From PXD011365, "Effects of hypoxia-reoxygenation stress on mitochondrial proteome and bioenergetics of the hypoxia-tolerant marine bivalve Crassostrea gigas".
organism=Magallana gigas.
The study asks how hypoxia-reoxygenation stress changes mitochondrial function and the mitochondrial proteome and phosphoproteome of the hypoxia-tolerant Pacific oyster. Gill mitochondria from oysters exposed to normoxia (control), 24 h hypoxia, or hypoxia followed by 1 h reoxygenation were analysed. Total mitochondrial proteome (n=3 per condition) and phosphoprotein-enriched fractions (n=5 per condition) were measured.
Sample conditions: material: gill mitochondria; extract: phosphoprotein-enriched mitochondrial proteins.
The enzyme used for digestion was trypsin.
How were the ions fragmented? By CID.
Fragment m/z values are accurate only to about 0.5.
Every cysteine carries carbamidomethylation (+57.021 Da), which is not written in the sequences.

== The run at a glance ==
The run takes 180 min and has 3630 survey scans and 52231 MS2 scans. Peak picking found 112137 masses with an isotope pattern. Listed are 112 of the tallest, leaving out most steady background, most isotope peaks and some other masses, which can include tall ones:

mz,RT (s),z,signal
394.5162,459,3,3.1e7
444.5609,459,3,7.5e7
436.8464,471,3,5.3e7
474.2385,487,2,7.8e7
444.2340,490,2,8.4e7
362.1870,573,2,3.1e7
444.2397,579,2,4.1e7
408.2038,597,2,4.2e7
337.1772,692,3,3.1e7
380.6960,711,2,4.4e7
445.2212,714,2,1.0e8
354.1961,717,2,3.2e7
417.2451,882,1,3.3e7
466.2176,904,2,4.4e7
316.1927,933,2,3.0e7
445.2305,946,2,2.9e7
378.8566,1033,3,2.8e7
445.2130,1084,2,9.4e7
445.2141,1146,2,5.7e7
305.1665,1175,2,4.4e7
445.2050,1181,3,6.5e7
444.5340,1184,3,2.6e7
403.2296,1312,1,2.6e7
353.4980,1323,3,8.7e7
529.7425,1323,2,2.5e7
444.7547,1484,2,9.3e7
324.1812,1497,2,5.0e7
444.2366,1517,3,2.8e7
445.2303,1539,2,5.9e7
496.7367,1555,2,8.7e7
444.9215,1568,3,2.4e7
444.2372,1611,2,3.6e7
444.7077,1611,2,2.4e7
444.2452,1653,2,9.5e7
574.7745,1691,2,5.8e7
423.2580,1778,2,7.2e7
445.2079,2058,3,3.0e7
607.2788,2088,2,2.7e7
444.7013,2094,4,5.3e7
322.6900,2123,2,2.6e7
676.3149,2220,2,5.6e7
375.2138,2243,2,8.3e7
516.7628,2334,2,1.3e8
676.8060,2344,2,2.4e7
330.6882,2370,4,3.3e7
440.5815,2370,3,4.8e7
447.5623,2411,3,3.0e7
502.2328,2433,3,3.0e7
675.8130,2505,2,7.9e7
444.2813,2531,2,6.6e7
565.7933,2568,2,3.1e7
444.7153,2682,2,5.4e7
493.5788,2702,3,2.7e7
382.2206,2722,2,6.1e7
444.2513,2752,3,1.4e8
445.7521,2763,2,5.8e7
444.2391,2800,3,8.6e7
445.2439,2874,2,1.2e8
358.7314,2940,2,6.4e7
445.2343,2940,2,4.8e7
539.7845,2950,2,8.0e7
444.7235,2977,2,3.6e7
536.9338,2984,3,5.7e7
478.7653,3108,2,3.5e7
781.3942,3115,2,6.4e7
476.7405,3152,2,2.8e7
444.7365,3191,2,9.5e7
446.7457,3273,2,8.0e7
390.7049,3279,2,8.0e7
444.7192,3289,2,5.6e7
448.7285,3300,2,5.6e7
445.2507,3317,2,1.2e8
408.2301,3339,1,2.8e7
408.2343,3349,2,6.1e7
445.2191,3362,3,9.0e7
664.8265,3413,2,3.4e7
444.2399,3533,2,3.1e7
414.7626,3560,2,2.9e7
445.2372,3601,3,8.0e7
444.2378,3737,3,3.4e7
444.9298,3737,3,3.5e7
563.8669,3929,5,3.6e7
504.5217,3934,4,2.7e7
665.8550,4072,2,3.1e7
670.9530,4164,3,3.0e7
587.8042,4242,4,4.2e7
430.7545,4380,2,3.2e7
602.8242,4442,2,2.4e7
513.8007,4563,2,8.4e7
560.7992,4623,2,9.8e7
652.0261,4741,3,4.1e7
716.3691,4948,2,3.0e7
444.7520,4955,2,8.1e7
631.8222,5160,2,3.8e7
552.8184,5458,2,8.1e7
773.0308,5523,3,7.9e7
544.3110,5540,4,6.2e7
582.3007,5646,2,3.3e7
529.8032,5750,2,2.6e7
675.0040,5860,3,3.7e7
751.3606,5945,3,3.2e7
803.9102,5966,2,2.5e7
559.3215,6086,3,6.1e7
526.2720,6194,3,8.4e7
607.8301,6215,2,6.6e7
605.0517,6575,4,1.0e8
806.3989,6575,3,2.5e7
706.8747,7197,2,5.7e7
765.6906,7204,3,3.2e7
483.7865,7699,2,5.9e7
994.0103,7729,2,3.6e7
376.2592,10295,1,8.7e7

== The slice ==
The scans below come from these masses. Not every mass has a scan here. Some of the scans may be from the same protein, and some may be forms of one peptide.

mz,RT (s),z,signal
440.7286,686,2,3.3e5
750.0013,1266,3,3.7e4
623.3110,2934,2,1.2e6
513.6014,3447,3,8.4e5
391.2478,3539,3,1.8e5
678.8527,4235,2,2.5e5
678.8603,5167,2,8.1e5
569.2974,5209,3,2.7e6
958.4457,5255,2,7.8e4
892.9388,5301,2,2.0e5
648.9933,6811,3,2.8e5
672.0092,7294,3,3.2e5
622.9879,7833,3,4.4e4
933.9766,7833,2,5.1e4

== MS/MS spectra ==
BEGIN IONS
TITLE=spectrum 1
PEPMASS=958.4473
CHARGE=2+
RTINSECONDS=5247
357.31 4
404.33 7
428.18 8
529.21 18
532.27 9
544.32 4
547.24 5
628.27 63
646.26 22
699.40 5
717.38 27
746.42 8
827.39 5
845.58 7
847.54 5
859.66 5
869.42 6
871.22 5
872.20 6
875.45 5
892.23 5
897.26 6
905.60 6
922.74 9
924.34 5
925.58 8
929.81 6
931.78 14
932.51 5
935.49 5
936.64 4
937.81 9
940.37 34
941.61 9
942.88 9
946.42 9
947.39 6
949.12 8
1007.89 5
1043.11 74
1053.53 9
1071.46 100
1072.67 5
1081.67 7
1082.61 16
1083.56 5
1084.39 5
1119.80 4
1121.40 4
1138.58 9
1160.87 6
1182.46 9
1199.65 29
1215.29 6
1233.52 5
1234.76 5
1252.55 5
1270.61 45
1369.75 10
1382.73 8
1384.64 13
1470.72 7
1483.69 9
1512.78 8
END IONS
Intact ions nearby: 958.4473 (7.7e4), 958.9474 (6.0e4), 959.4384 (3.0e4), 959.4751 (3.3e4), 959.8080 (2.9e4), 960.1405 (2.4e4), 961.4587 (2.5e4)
Matched peaks:
- 404.33: y4+
- 532.27: y5+ +Q
- 746.42: y7+ +DV
- 875.45: y8+ +E
- 1071.46: y10+ +PV
- 1199.65: y11+ +Q
- 1270.61: y12+ +A
- 1369.75: y13+ +V
- 1470.72: y14+ +T
- 547.24: b5+
- 646.26: b6+ +V
- 717.38: b7+ +A
- 845.58: b8+ +Q
- 1384.64: b13+
- 1512.78: b14+ +Q
- 1053.53: y10-H2O+
- 1182.46: y11-NH3+
- 1252.55: y12-H2O+
- 357.31: b3-H2O+
- 428.18: b4-H2O+
- 529.21: b5-H2O+
- 628.27: b6-H2O+
- 699.40: b7-H2O+
- 827.39: b8-H2O+
- 924.34: b9-H2O+
- 925.58: b9-NH3+
Assignment: [+42.0106]-MNSATVAQPVEDVQGDGR - 0.99
From: Platelet-activating factor acetylhydrolase IB subunit beta (CGI_10028126, K1QNQ0, Magallana gigas)

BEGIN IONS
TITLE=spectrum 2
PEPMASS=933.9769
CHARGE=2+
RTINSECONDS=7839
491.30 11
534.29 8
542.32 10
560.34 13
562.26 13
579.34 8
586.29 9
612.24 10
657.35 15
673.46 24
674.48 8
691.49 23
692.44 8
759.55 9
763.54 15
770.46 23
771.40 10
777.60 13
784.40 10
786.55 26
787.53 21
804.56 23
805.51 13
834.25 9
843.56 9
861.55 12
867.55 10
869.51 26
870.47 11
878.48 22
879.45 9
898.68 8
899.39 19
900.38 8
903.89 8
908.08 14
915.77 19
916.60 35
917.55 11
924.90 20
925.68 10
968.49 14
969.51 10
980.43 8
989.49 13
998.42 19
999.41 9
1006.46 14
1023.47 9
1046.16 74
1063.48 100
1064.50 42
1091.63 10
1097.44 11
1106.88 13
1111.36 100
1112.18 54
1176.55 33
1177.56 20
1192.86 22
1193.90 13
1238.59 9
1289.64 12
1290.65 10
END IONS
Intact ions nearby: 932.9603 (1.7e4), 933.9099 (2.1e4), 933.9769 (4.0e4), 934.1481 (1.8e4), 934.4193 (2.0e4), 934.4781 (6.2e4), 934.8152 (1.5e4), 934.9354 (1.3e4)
Matched peaks:
- 491.30: y4+
- 562.26: y5+ +A
- 763.54: y7+ +NS
- 878.48: y8+ +D
- 1006.46: y9+ +Q
- 1063.48: y10+ +G
- 1176.55: y11+ +L
- 1289.64: y12+ +I
- 691.49: b6+
- 804.56: b7+ +L
- 861.55: b8+ +G
- 560.34: b5-H2O+
- 673.46: b6-H2O+
- 786.55: b7-H2O+
- 843.56: b8-H2O+
- 989.49: y9-NH3+ or b9+
- 924.90: p-H2O++
- 674.48: b6-H2O+ 13C
- 692.44: b6+ 13C
- 805.51: b7+ 13C
- 879.45: y8+ 13C
- 1064.50: y10+ 13C
- 1177.56: y11+ 13C
- 1290.65: y12+ 13C
Assignment: SLYTLILGQDNSADQTK - 0.99
From: ER membrane protein complex subunit 3 (CGI_10028692, K1QVS1, Magallana gigas)

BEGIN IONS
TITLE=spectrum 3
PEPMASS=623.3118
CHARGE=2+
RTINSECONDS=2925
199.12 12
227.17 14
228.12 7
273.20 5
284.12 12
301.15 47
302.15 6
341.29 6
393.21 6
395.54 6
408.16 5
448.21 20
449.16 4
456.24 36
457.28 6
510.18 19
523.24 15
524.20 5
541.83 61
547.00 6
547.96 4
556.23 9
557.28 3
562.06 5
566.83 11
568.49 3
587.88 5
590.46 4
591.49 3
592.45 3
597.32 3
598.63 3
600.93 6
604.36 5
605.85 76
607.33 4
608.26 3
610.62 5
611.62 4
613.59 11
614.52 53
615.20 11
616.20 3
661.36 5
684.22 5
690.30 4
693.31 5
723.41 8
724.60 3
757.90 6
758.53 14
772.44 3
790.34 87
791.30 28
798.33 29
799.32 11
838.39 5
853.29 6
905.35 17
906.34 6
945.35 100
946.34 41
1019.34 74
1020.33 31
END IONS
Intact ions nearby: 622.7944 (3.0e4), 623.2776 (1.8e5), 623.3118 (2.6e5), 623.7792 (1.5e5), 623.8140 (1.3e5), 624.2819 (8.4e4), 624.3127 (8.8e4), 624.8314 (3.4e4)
Matched peaks:
- 408.16: y3+ +CTK
- 523.24: y4+ +D
- 693.31: y6+ +GL
- 790.34: y7+ +P
- 905.35: y8+ +D
- 1019.34: y9+ +N
- 510.18: y9++
- 566.83: y10++ +I
- 227.17: b2+ +II
- 341.29: b3+ +N
- 456.24: b4+ +D
- 723.41: b7+ +PGL
- 838.39: b8+ +D
- 772.44: y7-H2O+
- 199.12: a2+
- 614.52: p-H2O++
- 457.28: b4+ 13C
- 524.20: y4+ 13C
- 724.60: b7+ 13C
- 791.30: y7+ 13C
- 906.34: y8+ 13C
- 1020.33: y9+ 13C
Assignment: IINDPGLDCTK - 0.99
From: Uncharacterized protein (CGI_10025090, K1RXE8, Magallana gigas)

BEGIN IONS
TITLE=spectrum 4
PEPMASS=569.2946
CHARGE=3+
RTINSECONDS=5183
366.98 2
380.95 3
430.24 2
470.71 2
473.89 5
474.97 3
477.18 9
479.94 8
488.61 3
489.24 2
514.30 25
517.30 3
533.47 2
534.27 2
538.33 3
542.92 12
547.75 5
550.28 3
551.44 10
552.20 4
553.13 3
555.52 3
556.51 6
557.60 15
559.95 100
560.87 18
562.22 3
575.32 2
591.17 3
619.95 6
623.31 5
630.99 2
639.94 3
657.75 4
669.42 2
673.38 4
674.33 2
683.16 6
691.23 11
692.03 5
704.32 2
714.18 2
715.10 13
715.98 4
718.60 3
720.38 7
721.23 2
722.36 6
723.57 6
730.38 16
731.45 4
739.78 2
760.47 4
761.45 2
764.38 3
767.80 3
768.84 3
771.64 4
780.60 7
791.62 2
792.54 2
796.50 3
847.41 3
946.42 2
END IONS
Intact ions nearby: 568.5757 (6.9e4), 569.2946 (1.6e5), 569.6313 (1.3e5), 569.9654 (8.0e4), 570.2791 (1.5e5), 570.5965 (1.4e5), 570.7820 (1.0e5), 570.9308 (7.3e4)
Matched peaks:
- 559.95: y5+
- 673.38: y6+ +L
- 730.38: y7+ +G
- 946.42: y9+ +SE
- 760.47: b7+
- 847.41: b8+ +S
- 479.94: b9-H2O++
- 715.10: b14-H2O++
- 560.87: y5+ 13C
- 731.45: y7+ 13C
- 761.45: b7+ 13C
Assignment: GKLEQGFSEGLDNALK - 0.99
From: Tetraspanin (CGI_10009478, K1Q8A5, Magallana gigas)

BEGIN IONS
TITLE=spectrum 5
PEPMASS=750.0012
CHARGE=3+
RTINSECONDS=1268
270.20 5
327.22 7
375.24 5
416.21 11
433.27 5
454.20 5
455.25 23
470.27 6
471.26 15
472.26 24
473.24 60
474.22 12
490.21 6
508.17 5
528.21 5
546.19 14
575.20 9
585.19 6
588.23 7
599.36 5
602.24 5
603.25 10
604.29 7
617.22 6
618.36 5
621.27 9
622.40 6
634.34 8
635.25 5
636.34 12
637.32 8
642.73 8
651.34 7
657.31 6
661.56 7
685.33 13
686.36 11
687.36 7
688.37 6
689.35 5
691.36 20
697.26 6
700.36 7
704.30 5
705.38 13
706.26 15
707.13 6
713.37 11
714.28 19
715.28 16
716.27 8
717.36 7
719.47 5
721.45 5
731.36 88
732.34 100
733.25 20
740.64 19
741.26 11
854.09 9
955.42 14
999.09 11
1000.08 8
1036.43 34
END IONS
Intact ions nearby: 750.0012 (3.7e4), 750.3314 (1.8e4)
Matched peaks: none made
Assignment: none found

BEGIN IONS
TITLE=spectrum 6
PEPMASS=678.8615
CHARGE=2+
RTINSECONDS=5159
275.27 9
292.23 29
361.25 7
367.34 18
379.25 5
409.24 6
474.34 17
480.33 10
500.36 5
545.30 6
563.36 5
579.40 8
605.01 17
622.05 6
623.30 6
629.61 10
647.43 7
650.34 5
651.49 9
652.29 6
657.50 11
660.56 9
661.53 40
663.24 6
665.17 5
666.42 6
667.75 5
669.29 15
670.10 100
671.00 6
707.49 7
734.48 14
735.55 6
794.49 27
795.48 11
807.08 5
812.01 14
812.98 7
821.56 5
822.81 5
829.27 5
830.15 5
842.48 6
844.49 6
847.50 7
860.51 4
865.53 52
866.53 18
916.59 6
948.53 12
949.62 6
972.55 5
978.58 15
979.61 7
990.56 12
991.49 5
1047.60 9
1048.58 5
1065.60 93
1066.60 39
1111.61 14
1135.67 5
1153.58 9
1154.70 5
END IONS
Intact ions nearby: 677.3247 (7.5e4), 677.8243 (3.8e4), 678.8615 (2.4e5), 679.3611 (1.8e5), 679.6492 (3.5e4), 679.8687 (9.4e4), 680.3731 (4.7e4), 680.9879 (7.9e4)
Matched peaks:
- 367.34: y3+ +YGK
- 480.33: y4+ +L
- 579.40: y5+ +V
- 707.49: y6+ +Q
- 794.49: y7+ +S
- 865.53: y8+ +A
- 978.58: y9+ +I
- 1065.60: y10+ +S
- 292.23: b2+ +YQ
- 379.25: b3+ +S
- 563.36: b5+ +IA
- 650.34: b6+ +S
- 990.56: b9+ +QVL
- 1153.58: b10+ +Y
- 847.50: y8-H2O+
- 1047.60: y10-H2O+
- 275.27: b2-NH3+
- 361.25: b3-H2O+
- 474.34: b4-H2O+
- 545.30: b5-H2O+
- 860.51: b8-NH3+
- 972.55: b9-H2O+
- 1135.67: b10-H2O+
- 670.10: p-H2O++
- 795.48: y7+ 13C
- 866.53: y8+ 13C
- 979.61: y9+ 13C
- 991.49: b9+ 13C
- 1066.60: y10+ 13C
- 1154.70: b10+ 13C
Assignment: YQSIASQVLYGK - 0.99
From: phosphoenolpyruvate carboxykinase (GTP) (A0A8W8KGD5, Magallana gigas)

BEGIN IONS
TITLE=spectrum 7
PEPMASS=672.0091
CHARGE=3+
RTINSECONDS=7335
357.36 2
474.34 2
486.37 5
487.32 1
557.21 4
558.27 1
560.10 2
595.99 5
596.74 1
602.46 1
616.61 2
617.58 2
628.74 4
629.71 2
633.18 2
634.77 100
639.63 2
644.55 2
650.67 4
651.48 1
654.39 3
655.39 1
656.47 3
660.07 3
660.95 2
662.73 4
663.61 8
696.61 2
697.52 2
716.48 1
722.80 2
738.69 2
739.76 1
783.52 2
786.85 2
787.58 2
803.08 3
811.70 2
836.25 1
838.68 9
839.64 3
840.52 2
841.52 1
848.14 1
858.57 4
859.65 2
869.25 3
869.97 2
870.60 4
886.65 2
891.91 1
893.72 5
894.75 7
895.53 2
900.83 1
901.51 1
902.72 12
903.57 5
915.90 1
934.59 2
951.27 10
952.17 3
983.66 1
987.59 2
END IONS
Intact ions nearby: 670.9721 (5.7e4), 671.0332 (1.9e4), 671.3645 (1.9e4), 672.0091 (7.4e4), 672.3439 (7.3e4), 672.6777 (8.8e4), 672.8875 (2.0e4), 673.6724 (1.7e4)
Matched peaks:
- 803.08: y13++
- 838.68: y14++ +A
- 951.27: y16++ +PQ
- 634.77: y16+++
- 654.39: b6+
- 869.97: b15++
- 902.72: y15++ or y7+
- 655.39: b6+ 13C
Assignment: IPQAEDEISEWVNKVEK - 0.99
From: Sorting nexin-2 (A0A8W8HP71, Magallana gigas)

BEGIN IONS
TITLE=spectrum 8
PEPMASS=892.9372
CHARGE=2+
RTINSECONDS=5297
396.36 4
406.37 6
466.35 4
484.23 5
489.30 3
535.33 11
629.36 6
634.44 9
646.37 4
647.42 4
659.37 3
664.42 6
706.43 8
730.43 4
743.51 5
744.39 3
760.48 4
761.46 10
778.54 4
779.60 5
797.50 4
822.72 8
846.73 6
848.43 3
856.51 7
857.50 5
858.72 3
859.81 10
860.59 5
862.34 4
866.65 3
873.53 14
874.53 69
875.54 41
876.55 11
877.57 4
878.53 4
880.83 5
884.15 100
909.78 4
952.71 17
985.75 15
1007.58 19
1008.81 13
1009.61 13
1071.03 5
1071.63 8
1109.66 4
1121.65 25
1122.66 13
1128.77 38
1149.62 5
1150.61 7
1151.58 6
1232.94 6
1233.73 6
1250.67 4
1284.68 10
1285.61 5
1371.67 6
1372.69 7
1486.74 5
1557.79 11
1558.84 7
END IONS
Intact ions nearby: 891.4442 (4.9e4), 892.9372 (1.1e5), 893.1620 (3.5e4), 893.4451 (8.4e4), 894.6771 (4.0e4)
Matched peaks:
- 406.37: y4+
- 535.33: y5+ +E
- 634.44: y6+ +V
- 797.50: y7+ +Y
- 1007.58: y9+ +IP
- 1121.65: y10+ +N
- 1284.68: y11+ +Y
- 1371.67: y12+ +S
- 1486.74: y13+ +D
- 1557.79: y14+ +A
- 664.42: b6+
- 1151.58: b10+
- 1250.67: b11+ +V
- 396.36: b4-H2O+
- 484.23: b5-NH3+
- 646.37: b6-H2O+
- 647.42: b6-NH3+
- 760.48: b7-H2O+
- 761.46: b7-NH3+
- 873.53: b8-H2O+
- 874.53: b8-NH3+
- 1233.73: b11-NH3+
- 884.15: p-H2O++
- 875.54: b8-NH3+ 13C
- 1122.66: y10+ 13C
- 1285.61: y11+ 13C
- 1558.84: y14+ 13C
Assignment: QVADSYNIPYVETSAK - 0.99
From: small monomeric GTPase (A0A8W8N2Q5, Magallana gigas)

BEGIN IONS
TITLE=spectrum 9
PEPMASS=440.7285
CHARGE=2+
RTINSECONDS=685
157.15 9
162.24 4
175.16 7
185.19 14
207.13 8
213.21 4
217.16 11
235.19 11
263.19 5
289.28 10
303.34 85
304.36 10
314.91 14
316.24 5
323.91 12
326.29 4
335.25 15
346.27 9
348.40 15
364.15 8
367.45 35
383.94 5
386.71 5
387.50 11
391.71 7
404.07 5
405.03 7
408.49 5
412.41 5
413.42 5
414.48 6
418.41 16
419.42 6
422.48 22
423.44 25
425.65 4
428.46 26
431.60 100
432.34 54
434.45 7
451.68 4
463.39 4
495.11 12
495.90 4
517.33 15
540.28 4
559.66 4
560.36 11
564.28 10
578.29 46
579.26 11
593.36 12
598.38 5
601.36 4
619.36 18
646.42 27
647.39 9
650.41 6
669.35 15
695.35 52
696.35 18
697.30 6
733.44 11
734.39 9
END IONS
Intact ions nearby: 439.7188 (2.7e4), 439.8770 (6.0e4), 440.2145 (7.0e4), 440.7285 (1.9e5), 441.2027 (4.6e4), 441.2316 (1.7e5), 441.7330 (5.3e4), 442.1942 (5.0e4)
Matched peaks:
- 175.16: y1+ +R
- 303.34: y2+ +K
- 418.41: y3+ +D
- 517.33: y4+ +V
- 646.42: y5+ +E
- 323.91: y5++
- 733.44: y6+ +S
- 367.45: y6++
- 235.19: b2+ +FS
- 364.15: b3+ +E
- 463.39: b4+ +V
- 578.29: b5+ +D
- 157.15: y1-H2O+
- 217.16: b2-H2O+
- 346.27: b3-H2O+
- 560.36: b5-H2O+
- 207.13: a2+
- 431.60: p-H2O++
- 419.42: y3+ 13C
- 579.26: b5+ 13C
- 647.39: y5+ 13C
Assignment: FSEVDKR - 0.99
From: Uncharacterized protein (CGI_10025090, K1RXE8, Magallana gigas)

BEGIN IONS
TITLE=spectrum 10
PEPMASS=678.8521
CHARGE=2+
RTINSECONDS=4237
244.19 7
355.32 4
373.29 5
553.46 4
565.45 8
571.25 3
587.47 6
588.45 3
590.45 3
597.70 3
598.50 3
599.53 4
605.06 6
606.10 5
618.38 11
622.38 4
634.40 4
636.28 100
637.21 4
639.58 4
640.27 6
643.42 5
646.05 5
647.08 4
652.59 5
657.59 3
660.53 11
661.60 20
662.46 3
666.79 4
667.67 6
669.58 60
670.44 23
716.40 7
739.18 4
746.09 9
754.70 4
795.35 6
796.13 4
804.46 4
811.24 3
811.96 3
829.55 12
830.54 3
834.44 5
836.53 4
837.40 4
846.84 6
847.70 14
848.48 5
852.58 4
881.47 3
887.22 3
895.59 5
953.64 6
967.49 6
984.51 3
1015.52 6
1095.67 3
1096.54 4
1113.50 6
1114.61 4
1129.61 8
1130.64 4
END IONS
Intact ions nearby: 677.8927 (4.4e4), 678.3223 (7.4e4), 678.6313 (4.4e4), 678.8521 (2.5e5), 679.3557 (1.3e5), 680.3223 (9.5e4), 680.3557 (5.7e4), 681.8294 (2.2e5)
Matched peaks:
- 244.19: y2+ +PK
- 373.29: y3+ +E
- 587.47: y5+ +TL
- 716.40: y6+ +E
- 829.55: y7+ +L
- 1015.52: y9+ +GE
- 1129.61: y10+ +N
- 565.45: y10++
- 622.38: y11++ +N
- 984.51: b9+
- 1113.50: b10+ +E
- 355.32: y3-H2O+
- 967.49: b9-NH3+
- 1096.54: b10-NH3+
- 669.58: p-H2O++
- 588.45: y5+ 13C
- 830.54: y7+ 13C
- 1114.61: b10+ 13C
- 1130.64: y10+ 13C
Assignment: LNNGELETLEPK - 0.99
From: Platelet-activating factor acetylhydrolase IB subunit beta (CGI_10028126, K1QNQ0, Magallana gigas)

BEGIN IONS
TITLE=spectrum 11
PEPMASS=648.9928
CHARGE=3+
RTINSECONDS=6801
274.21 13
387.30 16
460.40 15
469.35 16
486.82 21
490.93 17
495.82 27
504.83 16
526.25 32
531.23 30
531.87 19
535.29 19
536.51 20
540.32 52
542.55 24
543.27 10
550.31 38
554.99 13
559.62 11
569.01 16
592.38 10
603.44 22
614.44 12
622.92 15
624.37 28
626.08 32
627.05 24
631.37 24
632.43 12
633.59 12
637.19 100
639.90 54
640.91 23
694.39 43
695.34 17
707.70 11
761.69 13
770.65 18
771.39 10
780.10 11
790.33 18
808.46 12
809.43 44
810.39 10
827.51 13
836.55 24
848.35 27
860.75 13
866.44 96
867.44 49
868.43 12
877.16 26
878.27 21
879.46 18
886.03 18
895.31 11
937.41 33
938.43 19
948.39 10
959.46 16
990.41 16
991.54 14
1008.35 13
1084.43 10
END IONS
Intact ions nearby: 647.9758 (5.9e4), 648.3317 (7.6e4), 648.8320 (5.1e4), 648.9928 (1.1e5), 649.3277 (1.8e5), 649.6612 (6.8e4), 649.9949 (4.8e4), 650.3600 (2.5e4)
Matched peaks:
- 274.21: y2+ +VR
- 387.30: y3+ +L
- 550.31: y4+ +Y
- 637.19: y5+ +S
- 694.39: y6+ +G
- 809.43: y7+ +D
- 866.44: y8+ +G
- 937.41: y9+ +A
- 469.35: y9++
- 526.25: y10++ +I
- 626.08: y12++ +LS
- 895.31: b8+
- 504.83: b9++ +I
- 540.32: b10++ +A
- 569.01: b11++ +G
- 780.10: b15++
- 836.55: b16++ +L
- 886.03: b17++ +V
- 790.33: b7-H2O+
- 531.23: b10-H2O++
- 827.51: b16-H2O++
- 808.46: b7+ or y15++
- 810.39: y7+ 13C
- 867.44: y8+ 13C
- 938.43: y9+ 13C
Assignment: EEADHLLSIAGDGSYLVR - 0.99
From: Beta-chimaerin (CGI_10028461, K1RDE8, Magallana gigas)

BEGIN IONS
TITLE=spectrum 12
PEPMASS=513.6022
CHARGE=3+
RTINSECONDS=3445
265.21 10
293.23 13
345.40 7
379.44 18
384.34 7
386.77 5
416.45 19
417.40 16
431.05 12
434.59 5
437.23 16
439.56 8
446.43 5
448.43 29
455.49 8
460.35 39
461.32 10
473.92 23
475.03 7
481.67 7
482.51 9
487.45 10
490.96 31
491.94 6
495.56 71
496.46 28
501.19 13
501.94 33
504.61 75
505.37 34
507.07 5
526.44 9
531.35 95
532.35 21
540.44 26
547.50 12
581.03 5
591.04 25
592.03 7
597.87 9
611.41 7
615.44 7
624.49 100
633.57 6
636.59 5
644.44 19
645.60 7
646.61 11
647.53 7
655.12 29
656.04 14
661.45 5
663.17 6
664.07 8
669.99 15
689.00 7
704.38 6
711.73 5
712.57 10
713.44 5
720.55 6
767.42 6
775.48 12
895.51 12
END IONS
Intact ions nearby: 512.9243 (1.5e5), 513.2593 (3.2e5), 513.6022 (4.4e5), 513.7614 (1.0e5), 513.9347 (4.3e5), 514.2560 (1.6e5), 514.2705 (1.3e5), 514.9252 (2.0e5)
Matched peaks:
- 345.40: y3+ +AVR
- 460.35: y4+ +D
- 531.35: y5+ +A
- 644.44: y6+ +L
- 386.77: y7++ +Q
- 669.99: y13++
- 720.55: y14++ +T
- 767.42: b8+
- 384.34: b8++
- 895.51: b9+ +Q
- 448.43: b9++
- 504.61: b10++ +L
- 540.44: b11++ +A
- 597.87: b12++ +D
- 633.57: b13++ +A
- 624.49: b13-H2O++
- 461.32: y4+ 13C
- 532.35: y5+ 13C
- 645.60: y6+ 13C
Assignment: VTGHLGSDQLADAVR - 0.99
From: Malate dehydrogenase, mitochondrial (A0A8W8K8K1, Magallana gigas)

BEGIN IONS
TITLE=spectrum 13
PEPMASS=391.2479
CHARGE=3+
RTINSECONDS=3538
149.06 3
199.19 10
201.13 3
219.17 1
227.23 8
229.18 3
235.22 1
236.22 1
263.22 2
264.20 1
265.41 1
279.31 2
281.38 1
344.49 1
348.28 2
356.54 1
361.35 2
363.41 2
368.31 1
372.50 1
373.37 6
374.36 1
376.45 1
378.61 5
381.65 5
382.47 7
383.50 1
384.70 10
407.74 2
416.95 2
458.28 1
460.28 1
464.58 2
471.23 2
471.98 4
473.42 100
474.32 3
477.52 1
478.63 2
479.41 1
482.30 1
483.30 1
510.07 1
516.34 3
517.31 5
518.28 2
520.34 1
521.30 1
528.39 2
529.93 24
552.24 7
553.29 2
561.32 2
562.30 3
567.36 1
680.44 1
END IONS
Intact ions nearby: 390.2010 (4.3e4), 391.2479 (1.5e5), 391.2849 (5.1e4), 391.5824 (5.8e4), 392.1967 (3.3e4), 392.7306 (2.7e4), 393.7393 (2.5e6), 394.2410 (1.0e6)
Matched peaks:
- 416.95: y7++
- 473.42: y8++ +L
- 529.93: y9++ +L
- 227.23: b2+ +IL
- 199.19: a2+
Assignment: ILLEKDVITK - 0.98
From: Uncharacterized protein (CGI_10017604, K1QA08, Magallana gigas)

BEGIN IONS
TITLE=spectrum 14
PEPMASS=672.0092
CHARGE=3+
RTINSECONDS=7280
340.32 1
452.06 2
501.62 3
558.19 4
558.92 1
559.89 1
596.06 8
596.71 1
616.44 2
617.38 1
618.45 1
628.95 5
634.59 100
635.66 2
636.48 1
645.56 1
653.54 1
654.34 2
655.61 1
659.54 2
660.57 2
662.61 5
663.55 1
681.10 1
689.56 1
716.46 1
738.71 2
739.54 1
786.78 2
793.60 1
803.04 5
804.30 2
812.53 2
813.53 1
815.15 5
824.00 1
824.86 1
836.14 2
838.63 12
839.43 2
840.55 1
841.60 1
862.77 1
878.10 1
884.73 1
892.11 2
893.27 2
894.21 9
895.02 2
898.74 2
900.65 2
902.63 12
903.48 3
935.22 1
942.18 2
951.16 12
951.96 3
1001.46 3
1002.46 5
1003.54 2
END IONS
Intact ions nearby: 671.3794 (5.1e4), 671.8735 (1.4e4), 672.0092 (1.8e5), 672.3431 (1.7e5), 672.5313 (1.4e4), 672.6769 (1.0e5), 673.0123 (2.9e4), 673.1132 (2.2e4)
Same precursor as scan 7. Shared peaks include that scan's y13++, y14++, y16++ and y16+++.
Matched peaks:
- 738.71: y12++
- 803.04: y13++ +E
- 838.63: y14++ +A
- 951.16: y16++ +PQ
- 634.59: y16+++
- 902.63: y7+ or y15++
Assignment: IPQAEDEISEWVNKVEK - 0.99
From: Sorting nexin-2 (A0A8W8HP71, Magallana gigas)

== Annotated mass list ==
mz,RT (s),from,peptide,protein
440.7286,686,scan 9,FSEVDKR,Uncharacterized protein (K1RXE8)
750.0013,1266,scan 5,unassigned,-
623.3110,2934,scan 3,IINDPGLDCTK,Uncharacterized protein (K1RXE8)
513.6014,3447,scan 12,VTGHLGSDQLADAVR,"Malate dehydrogenase, mitochondrial (A0A8W8K8K1)"
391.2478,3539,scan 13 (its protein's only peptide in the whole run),ILLEKDVITK,Uncharacterized protein (K1QA08) (rests on one peptide)
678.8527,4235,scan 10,LNNGELETLEPK,Platelet-activating factor acetylhydrolase IB subunit beta (K1QNQ0)
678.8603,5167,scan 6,YQSIASQVLYGK,phosphoenolpyruvate carboxykinase (GTP) (A0A8W8KGD5)
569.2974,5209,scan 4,GKLEQGFSEGLDNALK,Tetraspanin (K1Q8A5)
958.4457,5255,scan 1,[+42.0106]-MNSATVAQPVEDVQGDGR,Platelet-activating factor acetylhydrolase IB subunit beta (K1QNQ0)
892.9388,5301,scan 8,QVADSYNIPYVETSAK,small monomeric GTPase (A0A8W8N2Q5)
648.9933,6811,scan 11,EEADHLLSIAGDGSYLVR,Beta-chimaerin (K1RDE8)
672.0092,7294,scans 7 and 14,IPQAEDEISEWVNKVEK,Sorting nexin-2 (A0A8W8HP71)
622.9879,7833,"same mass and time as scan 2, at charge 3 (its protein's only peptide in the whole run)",SLYTLILGQDNSADQTK,ER membrane protein complex subunit 3 (K1QVS1) (rests on one peptide)
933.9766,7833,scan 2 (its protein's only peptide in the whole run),SLYTLILGQDNSADQTK,ER membrane protein complex subunit 3 (K1QVS1) (rests on one peptide)

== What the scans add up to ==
- Scans 1 and 10: 2 peptides of Platelet-activating factor acetylhydrolase IB subunit beta (CGI_10028126, K1QNQ0, Magallana gigas). These scans cover residues 1-18 and 80-91 of its 235 residues.
- Scans 3 and 9: 2 peptides of Uncharacterized protein (CGI_10025090, K1RXE8, Magallana gigas). These scans cover residues 77-94 of its 249 residues.